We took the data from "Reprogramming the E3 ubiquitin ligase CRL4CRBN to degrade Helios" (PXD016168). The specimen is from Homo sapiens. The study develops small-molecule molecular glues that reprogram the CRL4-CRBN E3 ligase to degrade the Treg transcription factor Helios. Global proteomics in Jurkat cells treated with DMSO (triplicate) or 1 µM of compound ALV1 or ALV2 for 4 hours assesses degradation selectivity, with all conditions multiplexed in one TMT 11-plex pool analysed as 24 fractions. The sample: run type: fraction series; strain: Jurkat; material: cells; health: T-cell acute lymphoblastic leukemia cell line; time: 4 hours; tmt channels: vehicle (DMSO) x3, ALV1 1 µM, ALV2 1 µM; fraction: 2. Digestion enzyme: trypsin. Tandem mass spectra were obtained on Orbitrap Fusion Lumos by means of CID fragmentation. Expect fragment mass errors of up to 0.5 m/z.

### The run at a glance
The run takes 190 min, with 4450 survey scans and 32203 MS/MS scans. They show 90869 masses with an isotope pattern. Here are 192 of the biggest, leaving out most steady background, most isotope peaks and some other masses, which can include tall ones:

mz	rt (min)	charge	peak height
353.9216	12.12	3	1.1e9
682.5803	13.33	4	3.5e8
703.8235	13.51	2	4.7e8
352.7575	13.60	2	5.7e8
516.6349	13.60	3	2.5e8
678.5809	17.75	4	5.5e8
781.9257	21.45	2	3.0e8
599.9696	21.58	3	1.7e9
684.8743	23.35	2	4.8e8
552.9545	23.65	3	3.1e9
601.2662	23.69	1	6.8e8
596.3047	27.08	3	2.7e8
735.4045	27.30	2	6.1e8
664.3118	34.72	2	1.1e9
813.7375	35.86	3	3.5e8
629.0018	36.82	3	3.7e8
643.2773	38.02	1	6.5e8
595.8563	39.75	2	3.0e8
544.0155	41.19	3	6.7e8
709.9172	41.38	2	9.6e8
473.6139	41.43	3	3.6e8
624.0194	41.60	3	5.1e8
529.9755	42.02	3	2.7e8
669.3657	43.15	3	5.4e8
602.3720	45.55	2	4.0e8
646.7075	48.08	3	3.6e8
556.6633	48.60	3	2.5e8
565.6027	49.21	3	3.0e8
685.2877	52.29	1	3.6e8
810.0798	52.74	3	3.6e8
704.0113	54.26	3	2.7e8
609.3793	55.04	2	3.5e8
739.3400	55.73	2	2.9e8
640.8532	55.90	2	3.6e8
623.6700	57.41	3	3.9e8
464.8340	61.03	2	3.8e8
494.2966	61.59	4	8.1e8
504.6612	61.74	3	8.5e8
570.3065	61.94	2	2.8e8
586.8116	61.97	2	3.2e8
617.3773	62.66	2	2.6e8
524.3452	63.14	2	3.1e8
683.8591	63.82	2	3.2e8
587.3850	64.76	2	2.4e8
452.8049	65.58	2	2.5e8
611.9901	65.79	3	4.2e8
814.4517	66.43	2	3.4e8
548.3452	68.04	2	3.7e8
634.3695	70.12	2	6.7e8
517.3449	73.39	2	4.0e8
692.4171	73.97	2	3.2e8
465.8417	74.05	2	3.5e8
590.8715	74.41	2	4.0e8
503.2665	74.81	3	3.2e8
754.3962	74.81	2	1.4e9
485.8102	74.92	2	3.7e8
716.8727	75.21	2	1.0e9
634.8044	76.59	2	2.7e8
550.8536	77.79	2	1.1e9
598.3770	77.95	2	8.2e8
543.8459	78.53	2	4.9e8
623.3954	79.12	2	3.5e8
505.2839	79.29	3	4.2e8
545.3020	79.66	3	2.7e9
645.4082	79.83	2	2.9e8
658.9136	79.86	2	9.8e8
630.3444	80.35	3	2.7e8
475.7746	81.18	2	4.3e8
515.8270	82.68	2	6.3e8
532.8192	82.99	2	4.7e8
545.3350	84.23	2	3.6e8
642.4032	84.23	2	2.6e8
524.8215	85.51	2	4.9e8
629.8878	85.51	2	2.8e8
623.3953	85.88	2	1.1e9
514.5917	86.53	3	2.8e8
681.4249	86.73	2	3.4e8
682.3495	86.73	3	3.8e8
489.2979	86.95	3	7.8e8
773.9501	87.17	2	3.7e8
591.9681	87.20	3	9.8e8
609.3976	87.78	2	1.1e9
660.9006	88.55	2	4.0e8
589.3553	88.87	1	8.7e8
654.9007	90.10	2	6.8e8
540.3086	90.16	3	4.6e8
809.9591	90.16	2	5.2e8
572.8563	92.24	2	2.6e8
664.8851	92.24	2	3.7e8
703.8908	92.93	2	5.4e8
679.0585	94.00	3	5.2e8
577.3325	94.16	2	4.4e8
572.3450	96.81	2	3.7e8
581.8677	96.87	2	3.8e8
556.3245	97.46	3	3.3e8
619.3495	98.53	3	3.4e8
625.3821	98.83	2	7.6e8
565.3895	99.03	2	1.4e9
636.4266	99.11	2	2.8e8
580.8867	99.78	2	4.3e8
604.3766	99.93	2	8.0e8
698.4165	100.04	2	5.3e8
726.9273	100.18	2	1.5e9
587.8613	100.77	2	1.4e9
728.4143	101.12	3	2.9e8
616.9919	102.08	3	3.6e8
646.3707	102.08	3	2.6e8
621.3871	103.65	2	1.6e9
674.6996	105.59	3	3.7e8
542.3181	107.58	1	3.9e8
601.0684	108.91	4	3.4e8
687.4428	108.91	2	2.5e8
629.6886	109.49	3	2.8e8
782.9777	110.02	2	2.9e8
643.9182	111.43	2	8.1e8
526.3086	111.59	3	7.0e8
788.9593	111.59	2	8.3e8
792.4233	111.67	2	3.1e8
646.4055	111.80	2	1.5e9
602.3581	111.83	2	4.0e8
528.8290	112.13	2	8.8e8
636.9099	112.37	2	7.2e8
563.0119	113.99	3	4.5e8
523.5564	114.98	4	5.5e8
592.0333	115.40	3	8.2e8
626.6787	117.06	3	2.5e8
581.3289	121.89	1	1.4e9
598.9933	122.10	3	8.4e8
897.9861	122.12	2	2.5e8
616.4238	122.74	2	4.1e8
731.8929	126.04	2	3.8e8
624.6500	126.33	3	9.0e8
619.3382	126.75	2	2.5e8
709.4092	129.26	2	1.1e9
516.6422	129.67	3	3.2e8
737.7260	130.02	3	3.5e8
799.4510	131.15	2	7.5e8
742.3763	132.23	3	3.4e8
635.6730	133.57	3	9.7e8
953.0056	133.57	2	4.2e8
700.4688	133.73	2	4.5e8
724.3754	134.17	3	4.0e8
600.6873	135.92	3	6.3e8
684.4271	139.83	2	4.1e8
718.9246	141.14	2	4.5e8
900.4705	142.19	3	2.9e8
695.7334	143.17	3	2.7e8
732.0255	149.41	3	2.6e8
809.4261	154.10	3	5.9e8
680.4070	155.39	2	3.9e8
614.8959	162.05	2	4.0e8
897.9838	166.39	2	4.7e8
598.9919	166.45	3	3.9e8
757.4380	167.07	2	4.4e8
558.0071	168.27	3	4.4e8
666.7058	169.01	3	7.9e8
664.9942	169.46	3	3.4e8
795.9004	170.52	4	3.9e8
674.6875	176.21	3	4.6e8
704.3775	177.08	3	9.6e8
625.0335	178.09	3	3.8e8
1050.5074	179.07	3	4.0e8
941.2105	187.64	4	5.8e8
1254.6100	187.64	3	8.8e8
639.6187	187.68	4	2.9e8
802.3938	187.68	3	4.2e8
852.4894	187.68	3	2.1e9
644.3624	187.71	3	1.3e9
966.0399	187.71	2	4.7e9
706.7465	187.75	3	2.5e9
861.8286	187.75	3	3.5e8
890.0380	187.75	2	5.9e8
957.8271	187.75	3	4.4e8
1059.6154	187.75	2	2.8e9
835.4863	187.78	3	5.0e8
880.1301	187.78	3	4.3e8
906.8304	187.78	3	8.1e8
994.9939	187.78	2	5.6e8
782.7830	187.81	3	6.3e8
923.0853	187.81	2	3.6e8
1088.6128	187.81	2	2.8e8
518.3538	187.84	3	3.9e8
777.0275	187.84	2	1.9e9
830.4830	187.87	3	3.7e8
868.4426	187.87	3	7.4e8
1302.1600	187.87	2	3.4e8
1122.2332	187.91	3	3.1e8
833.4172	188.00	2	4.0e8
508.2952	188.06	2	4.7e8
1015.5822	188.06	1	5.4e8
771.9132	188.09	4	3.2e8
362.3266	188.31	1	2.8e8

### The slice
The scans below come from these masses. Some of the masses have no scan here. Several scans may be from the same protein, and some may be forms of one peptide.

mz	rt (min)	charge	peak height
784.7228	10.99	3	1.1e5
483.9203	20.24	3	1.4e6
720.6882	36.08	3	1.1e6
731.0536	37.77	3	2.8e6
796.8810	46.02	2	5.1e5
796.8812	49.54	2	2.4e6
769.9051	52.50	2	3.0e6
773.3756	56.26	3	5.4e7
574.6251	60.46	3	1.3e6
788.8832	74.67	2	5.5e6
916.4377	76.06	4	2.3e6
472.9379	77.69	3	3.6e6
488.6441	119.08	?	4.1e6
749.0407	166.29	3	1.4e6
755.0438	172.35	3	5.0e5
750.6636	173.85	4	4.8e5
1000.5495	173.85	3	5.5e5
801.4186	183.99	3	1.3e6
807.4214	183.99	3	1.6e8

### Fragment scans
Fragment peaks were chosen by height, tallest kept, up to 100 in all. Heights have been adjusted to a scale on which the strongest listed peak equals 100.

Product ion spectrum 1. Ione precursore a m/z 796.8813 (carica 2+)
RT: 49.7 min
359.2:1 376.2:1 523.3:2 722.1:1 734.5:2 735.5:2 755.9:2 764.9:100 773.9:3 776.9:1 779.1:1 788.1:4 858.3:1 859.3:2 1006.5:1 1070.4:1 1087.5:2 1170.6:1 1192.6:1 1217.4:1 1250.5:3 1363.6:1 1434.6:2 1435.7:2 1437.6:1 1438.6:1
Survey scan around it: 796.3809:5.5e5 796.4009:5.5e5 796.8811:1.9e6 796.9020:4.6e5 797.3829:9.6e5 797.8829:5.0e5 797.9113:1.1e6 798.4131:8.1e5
Top candidate: [TMT6plex]-EM[Oxidation]GSC[Carbamidomethyl]MEFK[TMT6plex]
Est. probability: 0.70
Other candidates: [TMT6plex]-EMGSC[Carbamidomethyl]M[Oxidation]EFK[TMT6plex] - 0.15
Protein: RNA-binding protein 6 (RBM6, P78332)
Fragment annotation for the first candidate:
788.1: prec-H2O^2+
523.3: y2
376.2: y1

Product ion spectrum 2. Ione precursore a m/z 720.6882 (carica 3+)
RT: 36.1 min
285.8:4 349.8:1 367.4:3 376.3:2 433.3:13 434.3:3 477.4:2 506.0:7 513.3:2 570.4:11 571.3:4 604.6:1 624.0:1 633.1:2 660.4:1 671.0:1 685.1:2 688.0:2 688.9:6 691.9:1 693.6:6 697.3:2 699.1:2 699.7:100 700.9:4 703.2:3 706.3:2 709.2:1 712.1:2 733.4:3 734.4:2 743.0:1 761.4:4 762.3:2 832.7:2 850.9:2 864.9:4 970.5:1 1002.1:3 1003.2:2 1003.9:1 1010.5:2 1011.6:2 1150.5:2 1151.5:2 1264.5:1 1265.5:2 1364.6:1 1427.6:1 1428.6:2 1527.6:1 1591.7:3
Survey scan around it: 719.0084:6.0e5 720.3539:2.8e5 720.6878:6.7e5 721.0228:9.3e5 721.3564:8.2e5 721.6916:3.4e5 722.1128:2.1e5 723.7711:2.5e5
Top candidate: [TMT6plex]-GPEM[Oxidation]TPYEGGYYHGK[TMT6plex]
Est. probability: 0.99
Protein: Ubiquitin-conjugating enzyme E2 J2 (UBE2J2, Q8N2K1)
Fragment annotation:
433.3: y2
570.4: y3
506.0: y7^2+
285.8: y3^2+
571.3: y3 M+1
761.4: b5
434.3: y2 M+1
367.4: y4^2+
762.3: b5 M+1
1150.5: b8
1010.5: y7
1264.5: b10
1427.6: b11

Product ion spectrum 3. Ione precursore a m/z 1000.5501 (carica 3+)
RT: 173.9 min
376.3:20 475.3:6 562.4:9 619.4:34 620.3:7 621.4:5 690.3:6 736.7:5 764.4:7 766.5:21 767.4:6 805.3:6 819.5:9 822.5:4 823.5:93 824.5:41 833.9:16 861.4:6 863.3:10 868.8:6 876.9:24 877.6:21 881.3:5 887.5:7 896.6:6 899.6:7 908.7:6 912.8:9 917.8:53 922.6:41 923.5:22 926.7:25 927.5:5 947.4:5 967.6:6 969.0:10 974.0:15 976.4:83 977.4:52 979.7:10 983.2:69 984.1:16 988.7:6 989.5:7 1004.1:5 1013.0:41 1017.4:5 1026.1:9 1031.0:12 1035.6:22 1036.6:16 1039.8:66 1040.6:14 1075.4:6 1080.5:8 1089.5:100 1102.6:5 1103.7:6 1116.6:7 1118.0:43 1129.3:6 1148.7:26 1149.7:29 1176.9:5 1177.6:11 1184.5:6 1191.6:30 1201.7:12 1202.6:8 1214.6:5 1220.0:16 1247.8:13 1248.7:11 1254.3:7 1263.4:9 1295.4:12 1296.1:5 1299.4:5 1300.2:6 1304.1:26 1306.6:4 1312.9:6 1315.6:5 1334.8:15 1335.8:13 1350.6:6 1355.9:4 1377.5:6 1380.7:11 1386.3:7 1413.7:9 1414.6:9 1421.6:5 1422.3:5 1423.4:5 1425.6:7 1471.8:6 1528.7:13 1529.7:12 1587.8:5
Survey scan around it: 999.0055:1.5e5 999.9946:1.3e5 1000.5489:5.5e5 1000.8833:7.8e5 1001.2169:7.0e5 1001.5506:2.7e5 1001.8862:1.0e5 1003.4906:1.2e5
Top candidate: [TMT6plex]-ATPTTC[Carbamidomethyl]DPQLVDHSVLLVGFGSVK[TMT6plex]
Est. probability: 0.99
Protein: Cathepsin W (CTSW, P56202)
Fragment annotation:
1089.5: b18^2+
823.5: y6
976.4: b7
983.2: b16^2+
1039.8: b17^2+
977.4: b7 M+1
1118.0: b19^2+
1013.0: y17^2+
824.5: y6 M+1
922.6: y7
619.4: y4
1191.6: b20^2+
1148.7: y9
926.7: b15^2+
876.9: b14^2+
923.5: y7 M+1
1035.6: y8
766.5: y5
376.3: y1
833.9: b13^2+
1036.6: y8 M+1
1220.0: b21^2+
974.0: b16-H2O^2+
1334.8: y11
1247.8: y10
1335.8: y11 M+1
1528.7: b12
1529.7: b12 M+1
1201.7: b9
1248.7: y10 M+1
1263.4: b22^2+
1413.7: b11
562.4: y3
1414.6: b11 M+1
1080.5: b18-NH3^2+ or b18-H2O^2+
1202.6: b9 M+1
620.3: y4 M+1
475.3: y2
767.4: y5 M+1
1184.5: b9-NH3
861.4: b6
1471.8: y12

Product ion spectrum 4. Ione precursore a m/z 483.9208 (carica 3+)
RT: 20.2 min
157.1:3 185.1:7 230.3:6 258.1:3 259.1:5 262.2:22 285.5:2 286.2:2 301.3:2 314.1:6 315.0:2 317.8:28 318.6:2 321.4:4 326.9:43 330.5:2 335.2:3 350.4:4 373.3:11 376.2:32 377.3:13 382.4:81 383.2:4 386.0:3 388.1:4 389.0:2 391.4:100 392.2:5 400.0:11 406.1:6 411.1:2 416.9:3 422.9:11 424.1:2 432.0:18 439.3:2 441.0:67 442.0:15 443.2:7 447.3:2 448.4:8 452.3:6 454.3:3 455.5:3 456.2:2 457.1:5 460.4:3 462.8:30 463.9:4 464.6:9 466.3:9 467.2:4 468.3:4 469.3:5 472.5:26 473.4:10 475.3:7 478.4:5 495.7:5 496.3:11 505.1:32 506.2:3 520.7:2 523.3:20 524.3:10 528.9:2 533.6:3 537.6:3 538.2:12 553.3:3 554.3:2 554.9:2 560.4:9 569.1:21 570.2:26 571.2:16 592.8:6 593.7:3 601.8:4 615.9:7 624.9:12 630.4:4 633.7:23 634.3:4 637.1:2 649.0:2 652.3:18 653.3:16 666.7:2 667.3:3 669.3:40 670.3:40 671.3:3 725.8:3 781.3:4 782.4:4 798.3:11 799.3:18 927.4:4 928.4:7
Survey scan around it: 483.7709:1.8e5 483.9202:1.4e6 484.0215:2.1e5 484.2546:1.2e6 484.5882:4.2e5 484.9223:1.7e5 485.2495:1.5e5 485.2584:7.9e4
Top candidate: ALEQQVEEM[Oxidation]K[TMT6plex]
Est. probability: 0.99
Protein: Myosin-9 (MYH9, P35579)
Fragment annotation:
391.4: y4^2+
441.0: y5^2+
326.9: y3^2+
669.3: b6
376.2: y1
505.1: y6^2+
570.2: b5
633.7: y8^2+
262.2: y2^2+
569.1: y7^2+
523.3: y2
652.3: y3
538.2: b9^2+
798.3: b7
400.0: b7^2+
464.6: b8^2+
185.1: b2
314.1: b3
781.3: y4
634.3: y3-H2O
927.4: b8
157.1: a2

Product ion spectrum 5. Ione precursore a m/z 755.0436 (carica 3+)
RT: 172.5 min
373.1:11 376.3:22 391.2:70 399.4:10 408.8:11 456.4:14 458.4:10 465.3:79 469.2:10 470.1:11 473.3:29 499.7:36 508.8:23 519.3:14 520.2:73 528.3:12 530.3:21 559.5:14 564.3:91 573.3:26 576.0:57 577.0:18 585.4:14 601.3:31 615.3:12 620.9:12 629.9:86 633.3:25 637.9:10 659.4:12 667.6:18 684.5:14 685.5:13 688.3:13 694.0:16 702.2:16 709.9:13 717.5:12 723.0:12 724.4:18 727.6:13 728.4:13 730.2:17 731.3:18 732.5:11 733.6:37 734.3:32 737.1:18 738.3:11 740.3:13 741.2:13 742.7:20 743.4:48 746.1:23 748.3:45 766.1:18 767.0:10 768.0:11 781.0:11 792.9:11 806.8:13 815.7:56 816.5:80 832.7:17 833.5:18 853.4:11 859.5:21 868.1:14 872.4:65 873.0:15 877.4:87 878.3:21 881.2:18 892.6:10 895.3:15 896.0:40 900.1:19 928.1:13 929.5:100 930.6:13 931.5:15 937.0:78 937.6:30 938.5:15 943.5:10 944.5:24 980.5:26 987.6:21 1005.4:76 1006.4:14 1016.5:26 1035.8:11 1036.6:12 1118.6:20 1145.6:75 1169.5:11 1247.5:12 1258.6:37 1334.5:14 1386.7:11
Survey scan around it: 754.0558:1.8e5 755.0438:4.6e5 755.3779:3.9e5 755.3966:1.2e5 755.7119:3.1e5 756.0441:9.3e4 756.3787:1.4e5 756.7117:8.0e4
Top candidate: [TMT6plex]-ELESQISELQEDLESER
Est. probability: 0.99
Protein: Myosin-9 (MYH9, P35579)
Fragment annotation:
929.5: b6
564.3: b8-H2O^2+
877.4: y7
629.9: b9^2+
816.5: b5
937.0: b14^2+
1005.4: y8
1145.6: b8
520.2: y4
391.2: y3
872.4: b13^2+
815.7: b12^2+
748.3: y6
1258.6: b9
601.3: b3
1016.5: b7
573.3: a3 or b8^2+
980.5: b15^2+
633.3: y5
878.3: y7 M+1
1118.6: y9
731.3: y6-NH3
724.4: y12^2+
694.0: b10^2+
1006.4: y8 M+1
1334.5: y11
688.3: b4
930.6: b6 M+1
1247.5: y10
615.3: y5-H2O or y10-H2O^2+
373.1: y3-H2O
1386.7: b10

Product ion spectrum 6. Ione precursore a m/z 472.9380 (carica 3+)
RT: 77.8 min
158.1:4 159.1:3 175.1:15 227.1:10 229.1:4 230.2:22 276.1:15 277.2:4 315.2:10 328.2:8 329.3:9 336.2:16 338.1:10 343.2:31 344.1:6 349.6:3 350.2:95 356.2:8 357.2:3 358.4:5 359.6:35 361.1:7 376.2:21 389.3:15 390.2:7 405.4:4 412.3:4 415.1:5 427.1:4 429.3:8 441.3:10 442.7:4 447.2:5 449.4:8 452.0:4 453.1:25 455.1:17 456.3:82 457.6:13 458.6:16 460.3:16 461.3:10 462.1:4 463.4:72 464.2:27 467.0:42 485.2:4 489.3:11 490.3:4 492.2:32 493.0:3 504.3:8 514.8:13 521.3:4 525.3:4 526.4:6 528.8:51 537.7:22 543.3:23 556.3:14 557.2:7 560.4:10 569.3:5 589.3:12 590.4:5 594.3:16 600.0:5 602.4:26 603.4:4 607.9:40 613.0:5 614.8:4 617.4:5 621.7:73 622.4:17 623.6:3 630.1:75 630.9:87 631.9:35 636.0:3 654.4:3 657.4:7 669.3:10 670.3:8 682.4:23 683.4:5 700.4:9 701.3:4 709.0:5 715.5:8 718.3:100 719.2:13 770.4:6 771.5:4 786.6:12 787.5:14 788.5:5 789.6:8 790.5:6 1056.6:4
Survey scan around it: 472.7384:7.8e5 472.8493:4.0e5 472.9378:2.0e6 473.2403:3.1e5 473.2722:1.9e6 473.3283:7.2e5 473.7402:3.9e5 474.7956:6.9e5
Top candidate: [TMT6plex]-LLSRPEMWR
Est. probability: 0.99
Protein: RNA polymerase II-associated protein 1 (RPAP1, Q9BWH6)
Fragment annotation:
718.3: y5
350.2: b4^2+
456.3: b2
621.7: b8^2+
463.4: b6^2+
528.8: b7^2+
467.0: prec-H2O^3+
359.6: y5^2+
492.2: y3
343.2: b1
682.4: b4-NH3
543.3: b3
537.7: y8^2+
175.1: y1
719.2: y5 M+1
315.2: a1
361.1: y2
683.4: b4-NH3 M+1
525.3: b3-H2O
158.1: y1-NH3
1056.6: b7
493.0: y3 M+1

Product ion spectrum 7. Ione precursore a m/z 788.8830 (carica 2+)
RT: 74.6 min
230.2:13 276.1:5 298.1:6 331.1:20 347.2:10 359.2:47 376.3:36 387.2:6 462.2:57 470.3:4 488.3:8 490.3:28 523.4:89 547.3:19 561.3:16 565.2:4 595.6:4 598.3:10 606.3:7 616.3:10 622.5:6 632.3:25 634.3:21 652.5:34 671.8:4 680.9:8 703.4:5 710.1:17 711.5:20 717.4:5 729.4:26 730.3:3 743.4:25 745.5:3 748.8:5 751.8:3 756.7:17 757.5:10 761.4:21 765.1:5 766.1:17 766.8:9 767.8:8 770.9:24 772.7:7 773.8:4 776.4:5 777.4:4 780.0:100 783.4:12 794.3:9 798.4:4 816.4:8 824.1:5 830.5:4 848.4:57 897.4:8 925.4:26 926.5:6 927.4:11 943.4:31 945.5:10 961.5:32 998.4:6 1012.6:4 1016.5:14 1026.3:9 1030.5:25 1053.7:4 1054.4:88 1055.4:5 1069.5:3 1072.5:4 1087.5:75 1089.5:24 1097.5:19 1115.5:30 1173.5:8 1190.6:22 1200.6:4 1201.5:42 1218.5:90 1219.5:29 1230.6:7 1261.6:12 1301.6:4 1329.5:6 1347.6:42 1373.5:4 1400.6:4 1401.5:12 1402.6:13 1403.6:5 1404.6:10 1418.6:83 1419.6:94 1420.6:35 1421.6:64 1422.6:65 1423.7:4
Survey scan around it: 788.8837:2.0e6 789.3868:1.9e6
Top candidate: [TMT6plex]-EMGSC[Carbamidomethyl]MEFK[TMT6plex]
Est. probability: 0.99
Protein: RNA-binding protein 6 (RBM6, P78332)
Fragment annotation:
780.0: prec-H2O^2+
1218.5: y8
523.4: y2
1054.4: b7
1087.5: y7
462.2: a2
359.2: b1
1201.5: b8
376.3: y1
652.5: y3
943.4: y5
1219.5: y8 M+1
490.3: b2
925.4: b6
1030.5: y6
634.3: b4
331.1: a1
547.3: b3
783.4: y4
616.3: b4-H2O
794.3: b5
897.4: a6
1173.5: a8
606.3: a4
1055.4: b7 M+1
776.4: b5-H2O
1200.6: y8-H2O
1069.5: y7-H2O

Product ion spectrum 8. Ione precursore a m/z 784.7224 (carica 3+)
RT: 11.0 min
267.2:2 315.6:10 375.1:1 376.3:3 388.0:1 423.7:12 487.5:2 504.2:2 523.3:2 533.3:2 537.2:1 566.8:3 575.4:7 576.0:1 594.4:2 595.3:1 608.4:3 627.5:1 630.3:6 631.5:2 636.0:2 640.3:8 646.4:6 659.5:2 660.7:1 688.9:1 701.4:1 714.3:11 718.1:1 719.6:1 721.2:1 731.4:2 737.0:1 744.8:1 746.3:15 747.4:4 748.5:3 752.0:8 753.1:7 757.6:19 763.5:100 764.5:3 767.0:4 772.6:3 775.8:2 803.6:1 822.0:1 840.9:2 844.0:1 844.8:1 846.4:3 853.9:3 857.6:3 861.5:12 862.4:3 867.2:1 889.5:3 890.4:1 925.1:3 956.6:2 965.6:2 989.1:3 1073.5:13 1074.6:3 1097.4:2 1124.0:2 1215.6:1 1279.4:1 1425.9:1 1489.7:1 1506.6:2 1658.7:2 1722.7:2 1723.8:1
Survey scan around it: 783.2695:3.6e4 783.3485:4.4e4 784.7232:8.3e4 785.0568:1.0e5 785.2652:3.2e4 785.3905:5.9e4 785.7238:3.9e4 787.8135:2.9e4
Top candidate: [TMT6plex]-ERN[Deamidated]TDQASM[Oxidation]PDNTAAQK[TMT6plex]
Est. probability: 0.90
Protein: Myosin-9 (MYH9, P35579) (or a close relative)
Fragment annotation:
746.3: b11^2+
1073.5: y8
861.5: y6
423.7: b5^2+
714.3: b4-NH3
315.6: b3^2+
640.3: b9^2+
575.4: y3
630.3: b3
646.4: y4
853.9: b13^2+
566.8: b8^2+
925.1: b15^2+
889.5: b14^2+
376.3: y1
846.4: b5
1074.6: y8 M+1
862.4: y6 M+1
504.2: y2
523.3: b7^2+
731.4: b4

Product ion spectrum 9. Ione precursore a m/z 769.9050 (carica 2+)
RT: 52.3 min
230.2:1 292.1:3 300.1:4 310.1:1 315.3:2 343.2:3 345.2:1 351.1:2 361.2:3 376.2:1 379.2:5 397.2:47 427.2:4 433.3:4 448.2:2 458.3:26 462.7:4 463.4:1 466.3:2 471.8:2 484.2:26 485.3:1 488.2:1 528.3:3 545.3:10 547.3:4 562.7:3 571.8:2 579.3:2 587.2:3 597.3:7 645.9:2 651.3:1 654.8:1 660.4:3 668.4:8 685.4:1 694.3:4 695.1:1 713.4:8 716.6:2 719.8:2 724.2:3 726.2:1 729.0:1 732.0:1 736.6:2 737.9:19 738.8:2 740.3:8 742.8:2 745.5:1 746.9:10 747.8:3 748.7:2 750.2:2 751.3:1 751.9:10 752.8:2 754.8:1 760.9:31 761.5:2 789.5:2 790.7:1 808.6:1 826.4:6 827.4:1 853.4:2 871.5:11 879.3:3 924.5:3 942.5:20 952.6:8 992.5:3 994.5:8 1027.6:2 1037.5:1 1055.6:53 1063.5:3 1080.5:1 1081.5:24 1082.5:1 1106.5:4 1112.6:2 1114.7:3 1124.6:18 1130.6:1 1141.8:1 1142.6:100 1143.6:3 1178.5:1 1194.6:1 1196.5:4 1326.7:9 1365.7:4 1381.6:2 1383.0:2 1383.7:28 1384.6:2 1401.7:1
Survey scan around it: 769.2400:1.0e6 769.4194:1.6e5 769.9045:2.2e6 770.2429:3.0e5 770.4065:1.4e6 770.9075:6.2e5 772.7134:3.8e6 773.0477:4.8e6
Top candidate: [TMT6plex]-LDSPAGTALSPSGH
Est. probability: 0.99
Protein: Pyrroline-5-carboxylate reductase 1, mitochondrial (PYCR1, P32322)
Fragment annotation:
1142.6: b10
1055.6: b9
397.2: y4
760.9: prec-H2O^2+
1383.7: b13
484.2: y5
458.3: b2
1081.5: y12
942.5: b8
1124.6: b10-H2O
871.5: b7
545.3: b3
1326.7: b12
713.4: b5
668.4: y7
994.5: y11
597.3: y6
826.4: y9
379.2: y4-H2O
1365.7: b13-H2O
300.1: y3
1196.5: y13
343.2: b1
1143.6: b10 M+1
924.5: b8-H2O
1063.5: y12-H2O
1114.7: a10
1027.6: a9
579.3: y6-H2O
466.3: y5-H2O
853.4: b7-H2O
1384.6: b13 M+1
1082.5: y12 M+1
485.3: y5 M+1
827.4: y9 M+1

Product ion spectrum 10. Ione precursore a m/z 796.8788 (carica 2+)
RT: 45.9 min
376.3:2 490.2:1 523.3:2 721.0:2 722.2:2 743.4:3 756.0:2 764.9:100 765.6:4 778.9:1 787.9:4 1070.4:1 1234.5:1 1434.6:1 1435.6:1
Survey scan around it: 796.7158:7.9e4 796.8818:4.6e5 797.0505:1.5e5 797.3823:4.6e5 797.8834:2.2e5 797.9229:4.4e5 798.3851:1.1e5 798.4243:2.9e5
Relative to scan 7, the neutral mass is about 15.99 Da heavier. Recurring here: that scan's b2, y1 and y2. Shifted by that mass: scan 7's b7 to 1070.4, y8 to 1234.5.
Top candidate: [TMT6plex]-EMGSC[Carbamidomethyl]M[Oxidation]EFK[TMT6plex]
Est. probability: 0.80
Other candidates: [TMT6plex]-EM[Oxidation]GSC[Carbamidomethyl]MEFK[TMT6plex] - 0.10
Protein: RNA-binding protein 6 (RBM6, P78332)
Fragment annotation for the first candidate:
787.9: prec-H2O^2+
523.3: y2
376.3: y1
1070.4: b7
1234.5: y8
490.2: b2

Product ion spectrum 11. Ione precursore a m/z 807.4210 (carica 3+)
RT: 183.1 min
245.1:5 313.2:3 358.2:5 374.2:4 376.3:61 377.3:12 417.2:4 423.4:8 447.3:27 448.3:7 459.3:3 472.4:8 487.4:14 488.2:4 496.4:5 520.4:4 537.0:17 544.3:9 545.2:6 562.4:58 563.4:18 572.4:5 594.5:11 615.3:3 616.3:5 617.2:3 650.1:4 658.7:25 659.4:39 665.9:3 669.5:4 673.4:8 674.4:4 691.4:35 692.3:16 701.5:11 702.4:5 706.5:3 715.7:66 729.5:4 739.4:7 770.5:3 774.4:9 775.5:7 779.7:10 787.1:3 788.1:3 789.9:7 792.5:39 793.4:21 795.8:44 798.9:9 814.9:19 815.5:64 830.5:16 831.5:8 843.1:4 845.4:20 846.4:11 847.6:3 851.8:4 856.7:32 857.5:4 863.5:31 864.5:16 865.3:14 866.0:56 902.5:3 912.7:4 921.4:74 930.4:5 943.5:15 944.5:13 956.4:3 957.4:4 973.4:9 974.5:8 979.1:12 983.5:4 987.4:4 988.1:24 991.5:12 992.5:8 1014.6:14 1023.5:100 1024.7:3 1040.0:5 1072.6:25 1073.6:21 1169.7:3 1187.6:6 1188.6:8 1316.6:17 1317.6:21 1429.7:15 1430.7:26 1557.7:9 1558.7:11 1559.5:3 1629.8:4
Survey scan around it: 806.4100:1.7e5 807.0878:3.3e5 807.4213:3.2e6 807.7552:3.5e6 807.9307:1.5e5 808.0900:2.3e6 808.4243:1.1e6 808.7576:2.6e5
Top candidate: [TMT6plex]-TQLEELEDELQATEDAK[TMT6plex]
Est. probability: 0.99
Protein: Myosin-9 (MYH9, P35579) (or a close relative)
Fragment annotation:
1023.5: b16^2+
715.7: b10^2+
376.3: y1
562.4: y3
795.8: y12^2+
792.5: y5
691.4: y4
856.7: b13-H2O^2+
863.5: y6
447.3: y2
658.7: b9^2+
1072.6: b7
793.4: y5 M+1
1073.6: b7 M+1
845.4: y6-H2O
814.9: b12^2+
563.4: y3 M+1
1316.6: b9
537.0: b7^2+
864.5: y6 M+1
692.3: y4 M+1
830.5: b5
943.5: b6
1429.7: b10
377.3: y1 M+1
991.5: y7
594.5: b8^2+
701.5: b4
779.7: b11^2+
973.4: y7-H2O or y15-NH3^2+
1557.7: b11
774.4: y5-H2O
831.5: b5 M+1
673.4: y4-H2O
992.5: y7 M+1
739.4: y11^2+
448.3: y2 M+1
1187.6: b8
702.4: b4 M+1
496.4: y7^2+
572.4: b3
987.4: b15^2+
706.5: b10-H2O^2+
770.5: b11-H2O^2+
459.3: b2
665.9: y10-H2O^2+

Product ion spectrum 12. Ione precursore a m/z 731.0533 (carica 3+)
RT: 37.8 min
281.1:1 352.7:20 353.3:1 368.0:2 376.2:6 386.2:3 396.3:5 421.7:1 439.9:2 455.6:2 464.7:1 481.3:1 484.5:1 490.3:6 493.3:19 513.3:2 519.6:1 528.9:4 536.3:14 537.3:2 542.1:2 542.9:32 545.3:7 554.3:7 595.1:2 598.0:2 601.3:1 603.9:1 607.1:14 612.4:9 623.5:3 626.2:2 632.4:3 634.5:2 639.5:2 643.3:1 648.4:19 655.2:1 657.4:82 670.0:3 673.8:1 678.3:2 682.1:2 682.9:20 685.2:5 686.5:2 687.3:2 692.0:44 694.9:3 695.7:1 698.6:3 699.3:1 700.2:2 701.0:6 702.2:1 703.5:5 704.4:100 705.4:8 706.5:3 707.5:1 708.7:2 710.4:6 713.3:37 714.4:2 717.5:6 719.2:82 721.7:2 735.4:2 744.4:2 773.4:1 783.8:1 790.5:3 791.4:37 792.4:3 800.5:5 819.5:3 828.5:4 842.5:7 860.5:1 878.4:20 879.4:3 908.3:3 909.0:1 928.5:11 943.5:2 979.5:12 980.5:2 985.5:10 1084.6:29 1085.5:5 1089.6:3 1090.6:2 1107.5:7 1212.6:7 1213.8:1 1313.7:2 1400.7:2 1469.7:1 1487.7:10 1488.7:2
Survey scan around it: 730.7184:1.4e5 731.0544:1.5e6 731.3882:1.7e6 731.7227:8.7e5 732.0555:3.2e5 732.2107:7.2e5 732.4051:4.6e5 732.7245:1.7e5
Top candidate: [TMT6plex]-GPEVTSQGVQTSSPAC[Carbamidomethyl]K[TMT6plex]
Est. probability: 0.99
Protein: Ataxin-2 (ATXN2, Q99700)
Fragment annotation:
704.4: y4
657.4: b11^2+
692.0: b12-H2O^2+
713.3: b5
791.4: y5
542.9: b9^2+
1084.6: b9
878.4: y6
352.7: y4^2+
493.3: b8^2+
648.4: b11-H2O^2+
536.3: y2
607.1: b10^2+ or y3
979.5: y7
928.5: b7
1487.7: b13
985.5: b8
612.4: b4
705.4: y4 M+1
554.3: y8^2+
1107.5: y8
1212.6: b10
545.3: y8-H2O^2+
376.2: y1
490.3: y7^2+
701.0: b12^2+
800.5: b6
396.3: y5^2+
1085.5: b9 M+1
828.5: b15^2+
632.4: y10^2+
792.4: y5 M+1
1089.6: y8-H2O
819.5: b15-H2O^2+
790.5: y13^2+
879.4: y6 M+1
714.4: b5 M+1
1313.7: b11
735.4: b13-H2O^2+
1400.7: b12
1488.7: b13 M+1
1090.6: y8-H2O M+1
537.3: y2 M+1
980.5: y7 M+1
1213.8: b10 M+1

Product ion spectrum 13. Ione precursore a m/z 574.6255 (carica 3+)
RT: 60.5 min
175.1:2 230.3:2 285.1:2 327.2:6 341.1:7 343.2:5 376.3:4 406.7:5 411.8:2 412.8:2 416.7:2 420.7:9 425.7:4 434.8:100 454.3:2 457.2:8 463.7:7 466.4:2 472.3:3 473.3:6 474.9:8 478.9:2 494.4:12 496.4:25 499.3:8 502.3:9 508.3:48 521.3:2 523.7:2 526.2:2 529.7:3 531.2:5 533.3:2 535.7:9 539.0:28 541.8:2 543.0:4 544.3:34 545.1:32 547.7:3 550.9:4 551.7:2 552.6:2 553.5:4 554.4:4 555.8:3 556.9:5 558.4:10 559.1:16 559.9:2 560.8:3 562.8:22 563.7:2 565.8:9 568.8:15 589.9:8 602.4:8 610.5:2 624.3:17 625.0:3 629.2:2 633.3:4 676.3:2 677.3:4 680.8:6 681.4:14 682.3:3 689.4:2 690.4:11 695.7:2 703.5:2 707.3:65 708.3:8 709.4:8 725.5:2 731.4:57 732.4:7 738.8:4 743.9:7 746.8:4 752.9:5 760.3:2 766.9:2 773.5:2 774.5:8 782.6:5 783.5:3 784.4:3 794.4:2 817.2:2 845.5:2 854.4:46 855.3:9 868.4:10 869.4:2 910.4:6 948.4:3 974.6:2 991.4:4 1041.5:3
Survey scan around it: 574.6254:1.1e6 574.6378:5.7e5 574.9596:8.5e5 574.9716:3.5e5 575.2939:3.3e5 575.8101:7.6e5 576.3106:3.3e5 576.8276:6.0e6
Top candidate: [TMT6plex]-PGFAEHFYSNPAR
Est. probability: 0.99
Protein: F-box only protein 11 (FBXO11, Q86XK2)
Fragment annotation:
434.8: b6^2+
707.3: y6
731.4: b5
508.3: b7^2+
854.4: y7
544.3: y5
496.4: y8^2+
624.3: b9-H2O^2+
568.8: prec-H2O^3+
681.4: b10-H2O^2+
690.4: b10^2+
868.4: b6
855.3: y7 M+1
602.4: b4
708.3: y6 M+1
589.9: b8^2+
499.3: b7-H2O^2+
774.5: b12^2+
457.2: y4
732.4: b5 M+1
327.2: b1
343.2: y3
531.2: b3
738.8: b11^2+
991.4: y8
633.3: b9^2+
560.8: y9^2+
869.4: b6 M+1
175.1: y1

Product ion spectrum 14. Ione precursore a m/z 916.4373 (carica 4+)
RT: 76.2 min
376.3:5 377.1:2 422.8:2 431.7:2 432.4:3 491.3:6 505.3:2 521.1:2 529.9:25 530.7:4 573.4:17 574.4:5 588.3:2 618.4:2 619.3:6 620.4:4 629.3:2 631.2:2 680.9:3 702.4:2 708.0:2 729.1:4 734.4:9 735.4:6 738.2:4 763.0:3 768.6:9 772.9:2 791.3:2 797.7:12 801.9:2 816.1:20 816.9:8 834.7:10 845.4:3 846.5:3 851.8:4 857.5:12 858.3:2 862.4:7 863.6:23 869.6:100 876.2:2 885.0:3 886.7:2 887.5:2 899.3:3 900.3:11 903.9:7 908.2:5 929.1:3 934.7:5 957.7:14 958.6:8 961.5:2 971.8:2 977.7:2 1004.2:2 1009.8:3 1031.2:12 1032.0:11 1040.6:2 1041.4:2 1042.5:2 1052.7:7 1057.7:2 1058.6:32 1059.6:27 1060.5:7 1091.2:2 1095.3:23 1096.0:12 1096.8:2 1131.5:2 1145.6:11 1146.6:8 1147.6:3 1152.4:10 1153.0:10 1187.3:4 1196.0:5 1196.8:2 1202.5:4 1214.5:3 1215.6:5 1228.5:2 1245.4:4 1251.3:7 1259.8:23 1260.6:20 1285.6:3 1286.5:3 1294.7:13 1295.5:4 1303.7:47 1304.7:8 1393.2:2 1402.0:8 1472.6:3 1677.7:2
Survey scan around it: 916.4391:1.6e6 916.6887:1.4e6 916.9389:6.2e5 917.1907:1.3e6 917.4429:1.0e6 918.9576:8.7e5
Top candidate: [TMT6plex]-EGETQGVAFEHESPADFQNSQSPVQDQDK[TMT6plex]
Est. probability: 0.99
Protein: RNA-binding protein 6 (RBM6, P78332)
Fragment annotation:
1058.6: y7
1059.6: y7 M+1
529.9: y7^2+
1259.8: b21^2+
1095.3: b18^2+
816.1: b13^2+
573.4: y8^2+
957.7: b16^2+
1031.2: b17^2+
1145.6: y8
900.3: b15^2+
1152.4: b19^2+
734.4: y4
1146.6: y8 M+1
862.4: y5
491.3: y2
619.3: y3
376.3: y1
845.4: y5-NH3
680.9: y10^2+
708.0: b11^2+
377.1: y1 M+1

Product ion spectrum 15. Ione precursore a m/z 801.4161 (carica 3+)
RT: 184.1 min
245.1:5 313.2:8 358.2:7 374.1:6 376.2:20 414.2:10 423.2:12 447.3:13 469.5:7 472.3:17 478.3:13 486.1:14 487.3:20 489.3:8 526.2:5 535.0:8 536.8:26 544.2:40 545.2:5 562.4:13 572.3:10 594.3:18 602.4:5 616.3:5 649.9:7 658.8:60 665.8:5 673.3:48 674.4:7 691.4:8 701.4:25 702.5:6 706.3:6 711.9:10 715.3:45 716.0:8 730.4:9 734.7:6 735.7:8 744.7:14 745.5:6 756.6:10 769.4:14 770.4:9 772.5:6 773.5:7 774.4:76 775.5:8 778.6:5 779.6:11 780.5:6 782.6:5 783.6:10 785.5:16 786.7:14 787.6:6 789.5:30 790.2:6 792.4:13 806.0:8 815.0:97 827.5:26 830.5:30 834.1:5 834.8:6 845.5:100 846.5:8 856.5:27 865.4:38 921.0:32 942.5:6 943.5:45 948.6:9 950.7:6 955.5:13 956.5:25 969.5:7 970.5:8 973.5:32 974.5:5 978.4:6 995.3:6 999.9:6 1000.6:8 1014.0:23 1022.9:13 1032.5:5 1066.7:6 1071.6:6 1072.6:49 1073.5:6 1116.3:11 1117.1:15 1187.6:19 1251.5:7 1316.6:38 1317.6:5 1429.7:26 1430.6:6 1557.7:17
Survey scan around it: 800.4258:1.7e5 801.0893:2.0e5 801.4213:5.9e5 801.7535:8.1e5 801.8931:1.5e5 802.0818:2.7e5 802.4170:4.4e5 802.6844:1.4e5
Top candidate: unknown

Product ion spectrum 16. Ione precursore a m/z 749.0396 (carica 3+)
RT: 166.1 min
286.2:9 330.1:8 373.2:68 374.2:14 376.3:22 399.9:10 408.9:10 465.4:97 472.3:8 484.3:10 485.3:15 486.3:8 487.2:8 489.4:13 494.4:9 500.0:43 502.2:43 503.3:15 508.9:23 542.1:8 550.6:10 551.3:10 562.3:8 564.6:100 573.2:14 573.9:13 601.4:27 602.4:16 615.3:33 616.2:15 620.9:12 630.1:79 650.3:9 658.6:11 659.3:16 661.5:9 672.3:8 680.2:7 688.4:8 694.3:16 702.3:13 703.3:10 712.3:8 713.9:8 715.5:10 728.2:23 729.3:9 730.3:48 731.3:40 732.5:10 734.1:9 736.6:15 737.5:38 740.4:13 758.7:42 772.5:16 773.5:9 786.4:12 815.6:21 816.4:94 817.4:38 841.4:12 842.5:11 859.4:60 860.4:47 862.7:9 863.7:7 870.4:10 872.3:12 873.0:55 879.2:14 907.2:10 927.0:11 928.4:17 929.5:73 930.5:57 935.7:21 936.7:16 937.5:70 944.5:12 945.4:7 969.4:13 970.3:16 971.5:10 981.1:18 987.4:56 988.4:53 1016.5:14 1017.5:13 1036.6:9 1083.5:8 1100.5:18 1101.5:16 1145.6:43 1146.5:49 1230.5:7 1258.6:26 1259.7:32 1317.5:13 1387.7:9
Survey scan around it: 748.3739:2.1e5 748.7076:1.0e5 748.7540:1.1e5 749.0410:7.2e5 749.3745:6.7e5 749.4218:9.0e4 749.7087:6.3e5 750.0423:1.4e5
Relative to scan 5, this peptide measures about 18.01 Da lighter. Shared peaks include scan 5's b4, b5, b6, b7, b8, b9, b9^2+ and b10^2+. Moved by the same mass: that scan's y3 to 373.2, y4 to 502.2, y5 to 615.3, y6 to 730.3, y7 to 859.4.
Top candidate: [TMT6plex]-ELESQISELQEDLES[Dehydrated]ER
Est. probability: 0.60
Other candidates: [TMT6plex]-ELESQISELQEDLESE[Dehydrated]R - 0.15; [TMT6plex]-ELESQISELQEDLE[Dehydrated]SER - 0.10
Protein: Myosin-9 (MYH9, P35579)
Fragment annotation for the first candidate:
564.6: b8-H2O^2+
816.4: b5
630.1: b9^2+
929.5: b6
373.2: y3
859.4: y7
987.4: y8
730.3: y6
1145.6: b8
502.2: y4
758.7: b11^2+
817.4: b5 M+1
615.3: y5
601.4: b3
1258.6: b9
1100.5: y9
694.3: b10^2+
503.3: y4 M+1
616.2: y5 M+1
374.2: y3 M+1
1016.5: b7
620.9: b9-H2O^2+
551.3: y9^2+
715.5: y12^2+
286.2: y2-H2O
494.4: y8^2+
712.3: y6-H2O
688.4: b4
472.3: b2
1083.5: y9-NH3

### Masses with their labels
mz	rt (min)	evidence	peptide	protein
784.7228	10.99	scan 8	[TMT6plex]-ERN[Deamidated]TDQASM[Oxidation]PDNTAAQK[TMT6plex]	MYH9 (or a close relative)
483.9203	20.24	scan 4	ALEQQVEEM[Oxidation]K[TMT6plex]	MYH9
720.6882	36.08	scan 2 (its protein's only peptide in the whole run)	[TMT6plex]-GPEM[Oxidation]TPYEGGYYHGK[TMT6plex]	UBE2J2 (rests on one peptide)
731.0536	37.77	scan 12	[TMT6plex]-GPEVTSQGVQTSSPAC[Carbamidomethyl]K[TMT6plex]	ATXN2
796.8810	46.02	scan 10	[TMT6plex]-EMGSC[Carbamidomethyl]M[Oxidation]EFK[TMT6plex] (site uncertain)	RBM6
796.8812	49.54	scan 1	[TMT6plex]-EM[Oxidation]GSC[Carbamidomethyl]MEFK[TMT6plex] (site uncertain)	RBM6
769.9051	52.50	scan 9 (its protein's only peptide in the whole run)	[TMT6plex]-LDSPAGTALSPSGH	PYCR1 (rests on one peptide)
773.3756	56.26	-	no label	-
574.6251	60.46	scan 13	[TMT6plex]-PGFAEHFYSNPAR	FBXO11
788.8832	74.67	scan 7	[TMT6plex]-EMGSC[Carbamidomethyl]MEFK[TMT6plex]	RBM6
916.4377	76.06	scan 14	[TMT6plex]-EGETQGVAFEHESPADFQNSQSPVQDQDK[TMT6plex]	RBM6
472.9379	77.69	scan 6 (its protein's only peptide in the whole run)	[TMT6plex]-LLSRPEMWR	RPAP1 (rests on one peptide)
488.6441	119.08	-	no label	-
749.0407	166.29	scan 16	[TMT6plex]-ELESQISELQEDLES[Dehydrated]ER (site uncertain)	MYH9
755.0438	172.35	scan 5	[TMT6plex]-ELESQISELQEDLESER	MYH9
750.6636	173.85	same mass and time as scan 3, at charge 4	[TMT6plex]-ATPTTC[Carbamidomethyl]DPQLVDHSVLLVGFGSVK[TMT6plex]	CTSW
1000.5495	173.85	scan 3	[TMT6plex]-ATPTTC[Carbamidomethyl]DPQLVDHSVLLVGFGSVK[TMT6plex]	CTSW
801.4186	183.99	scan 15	no label	-
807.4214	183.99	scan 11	[TMT6plex]-TQLEELEDELQATEDAK[TMT6plex]	MYH9 (or a close relative)

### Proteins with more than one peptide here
- Scans 1, 7, 10 and 14: 2 peptides of RNA-binding protein 6 (RBM6, P78332). These scans cover residues 273-281 and 341-369 of its 1123 residues.
- Scans 4, 5, 8, 11 and 16: 4 peptides of Myosin-9 (MYH9, P35579). These scans cover residues 357-373, 1108-1124 and 1529-1555 of its 1960 residues. 2 of the peptides could also come from a close relative.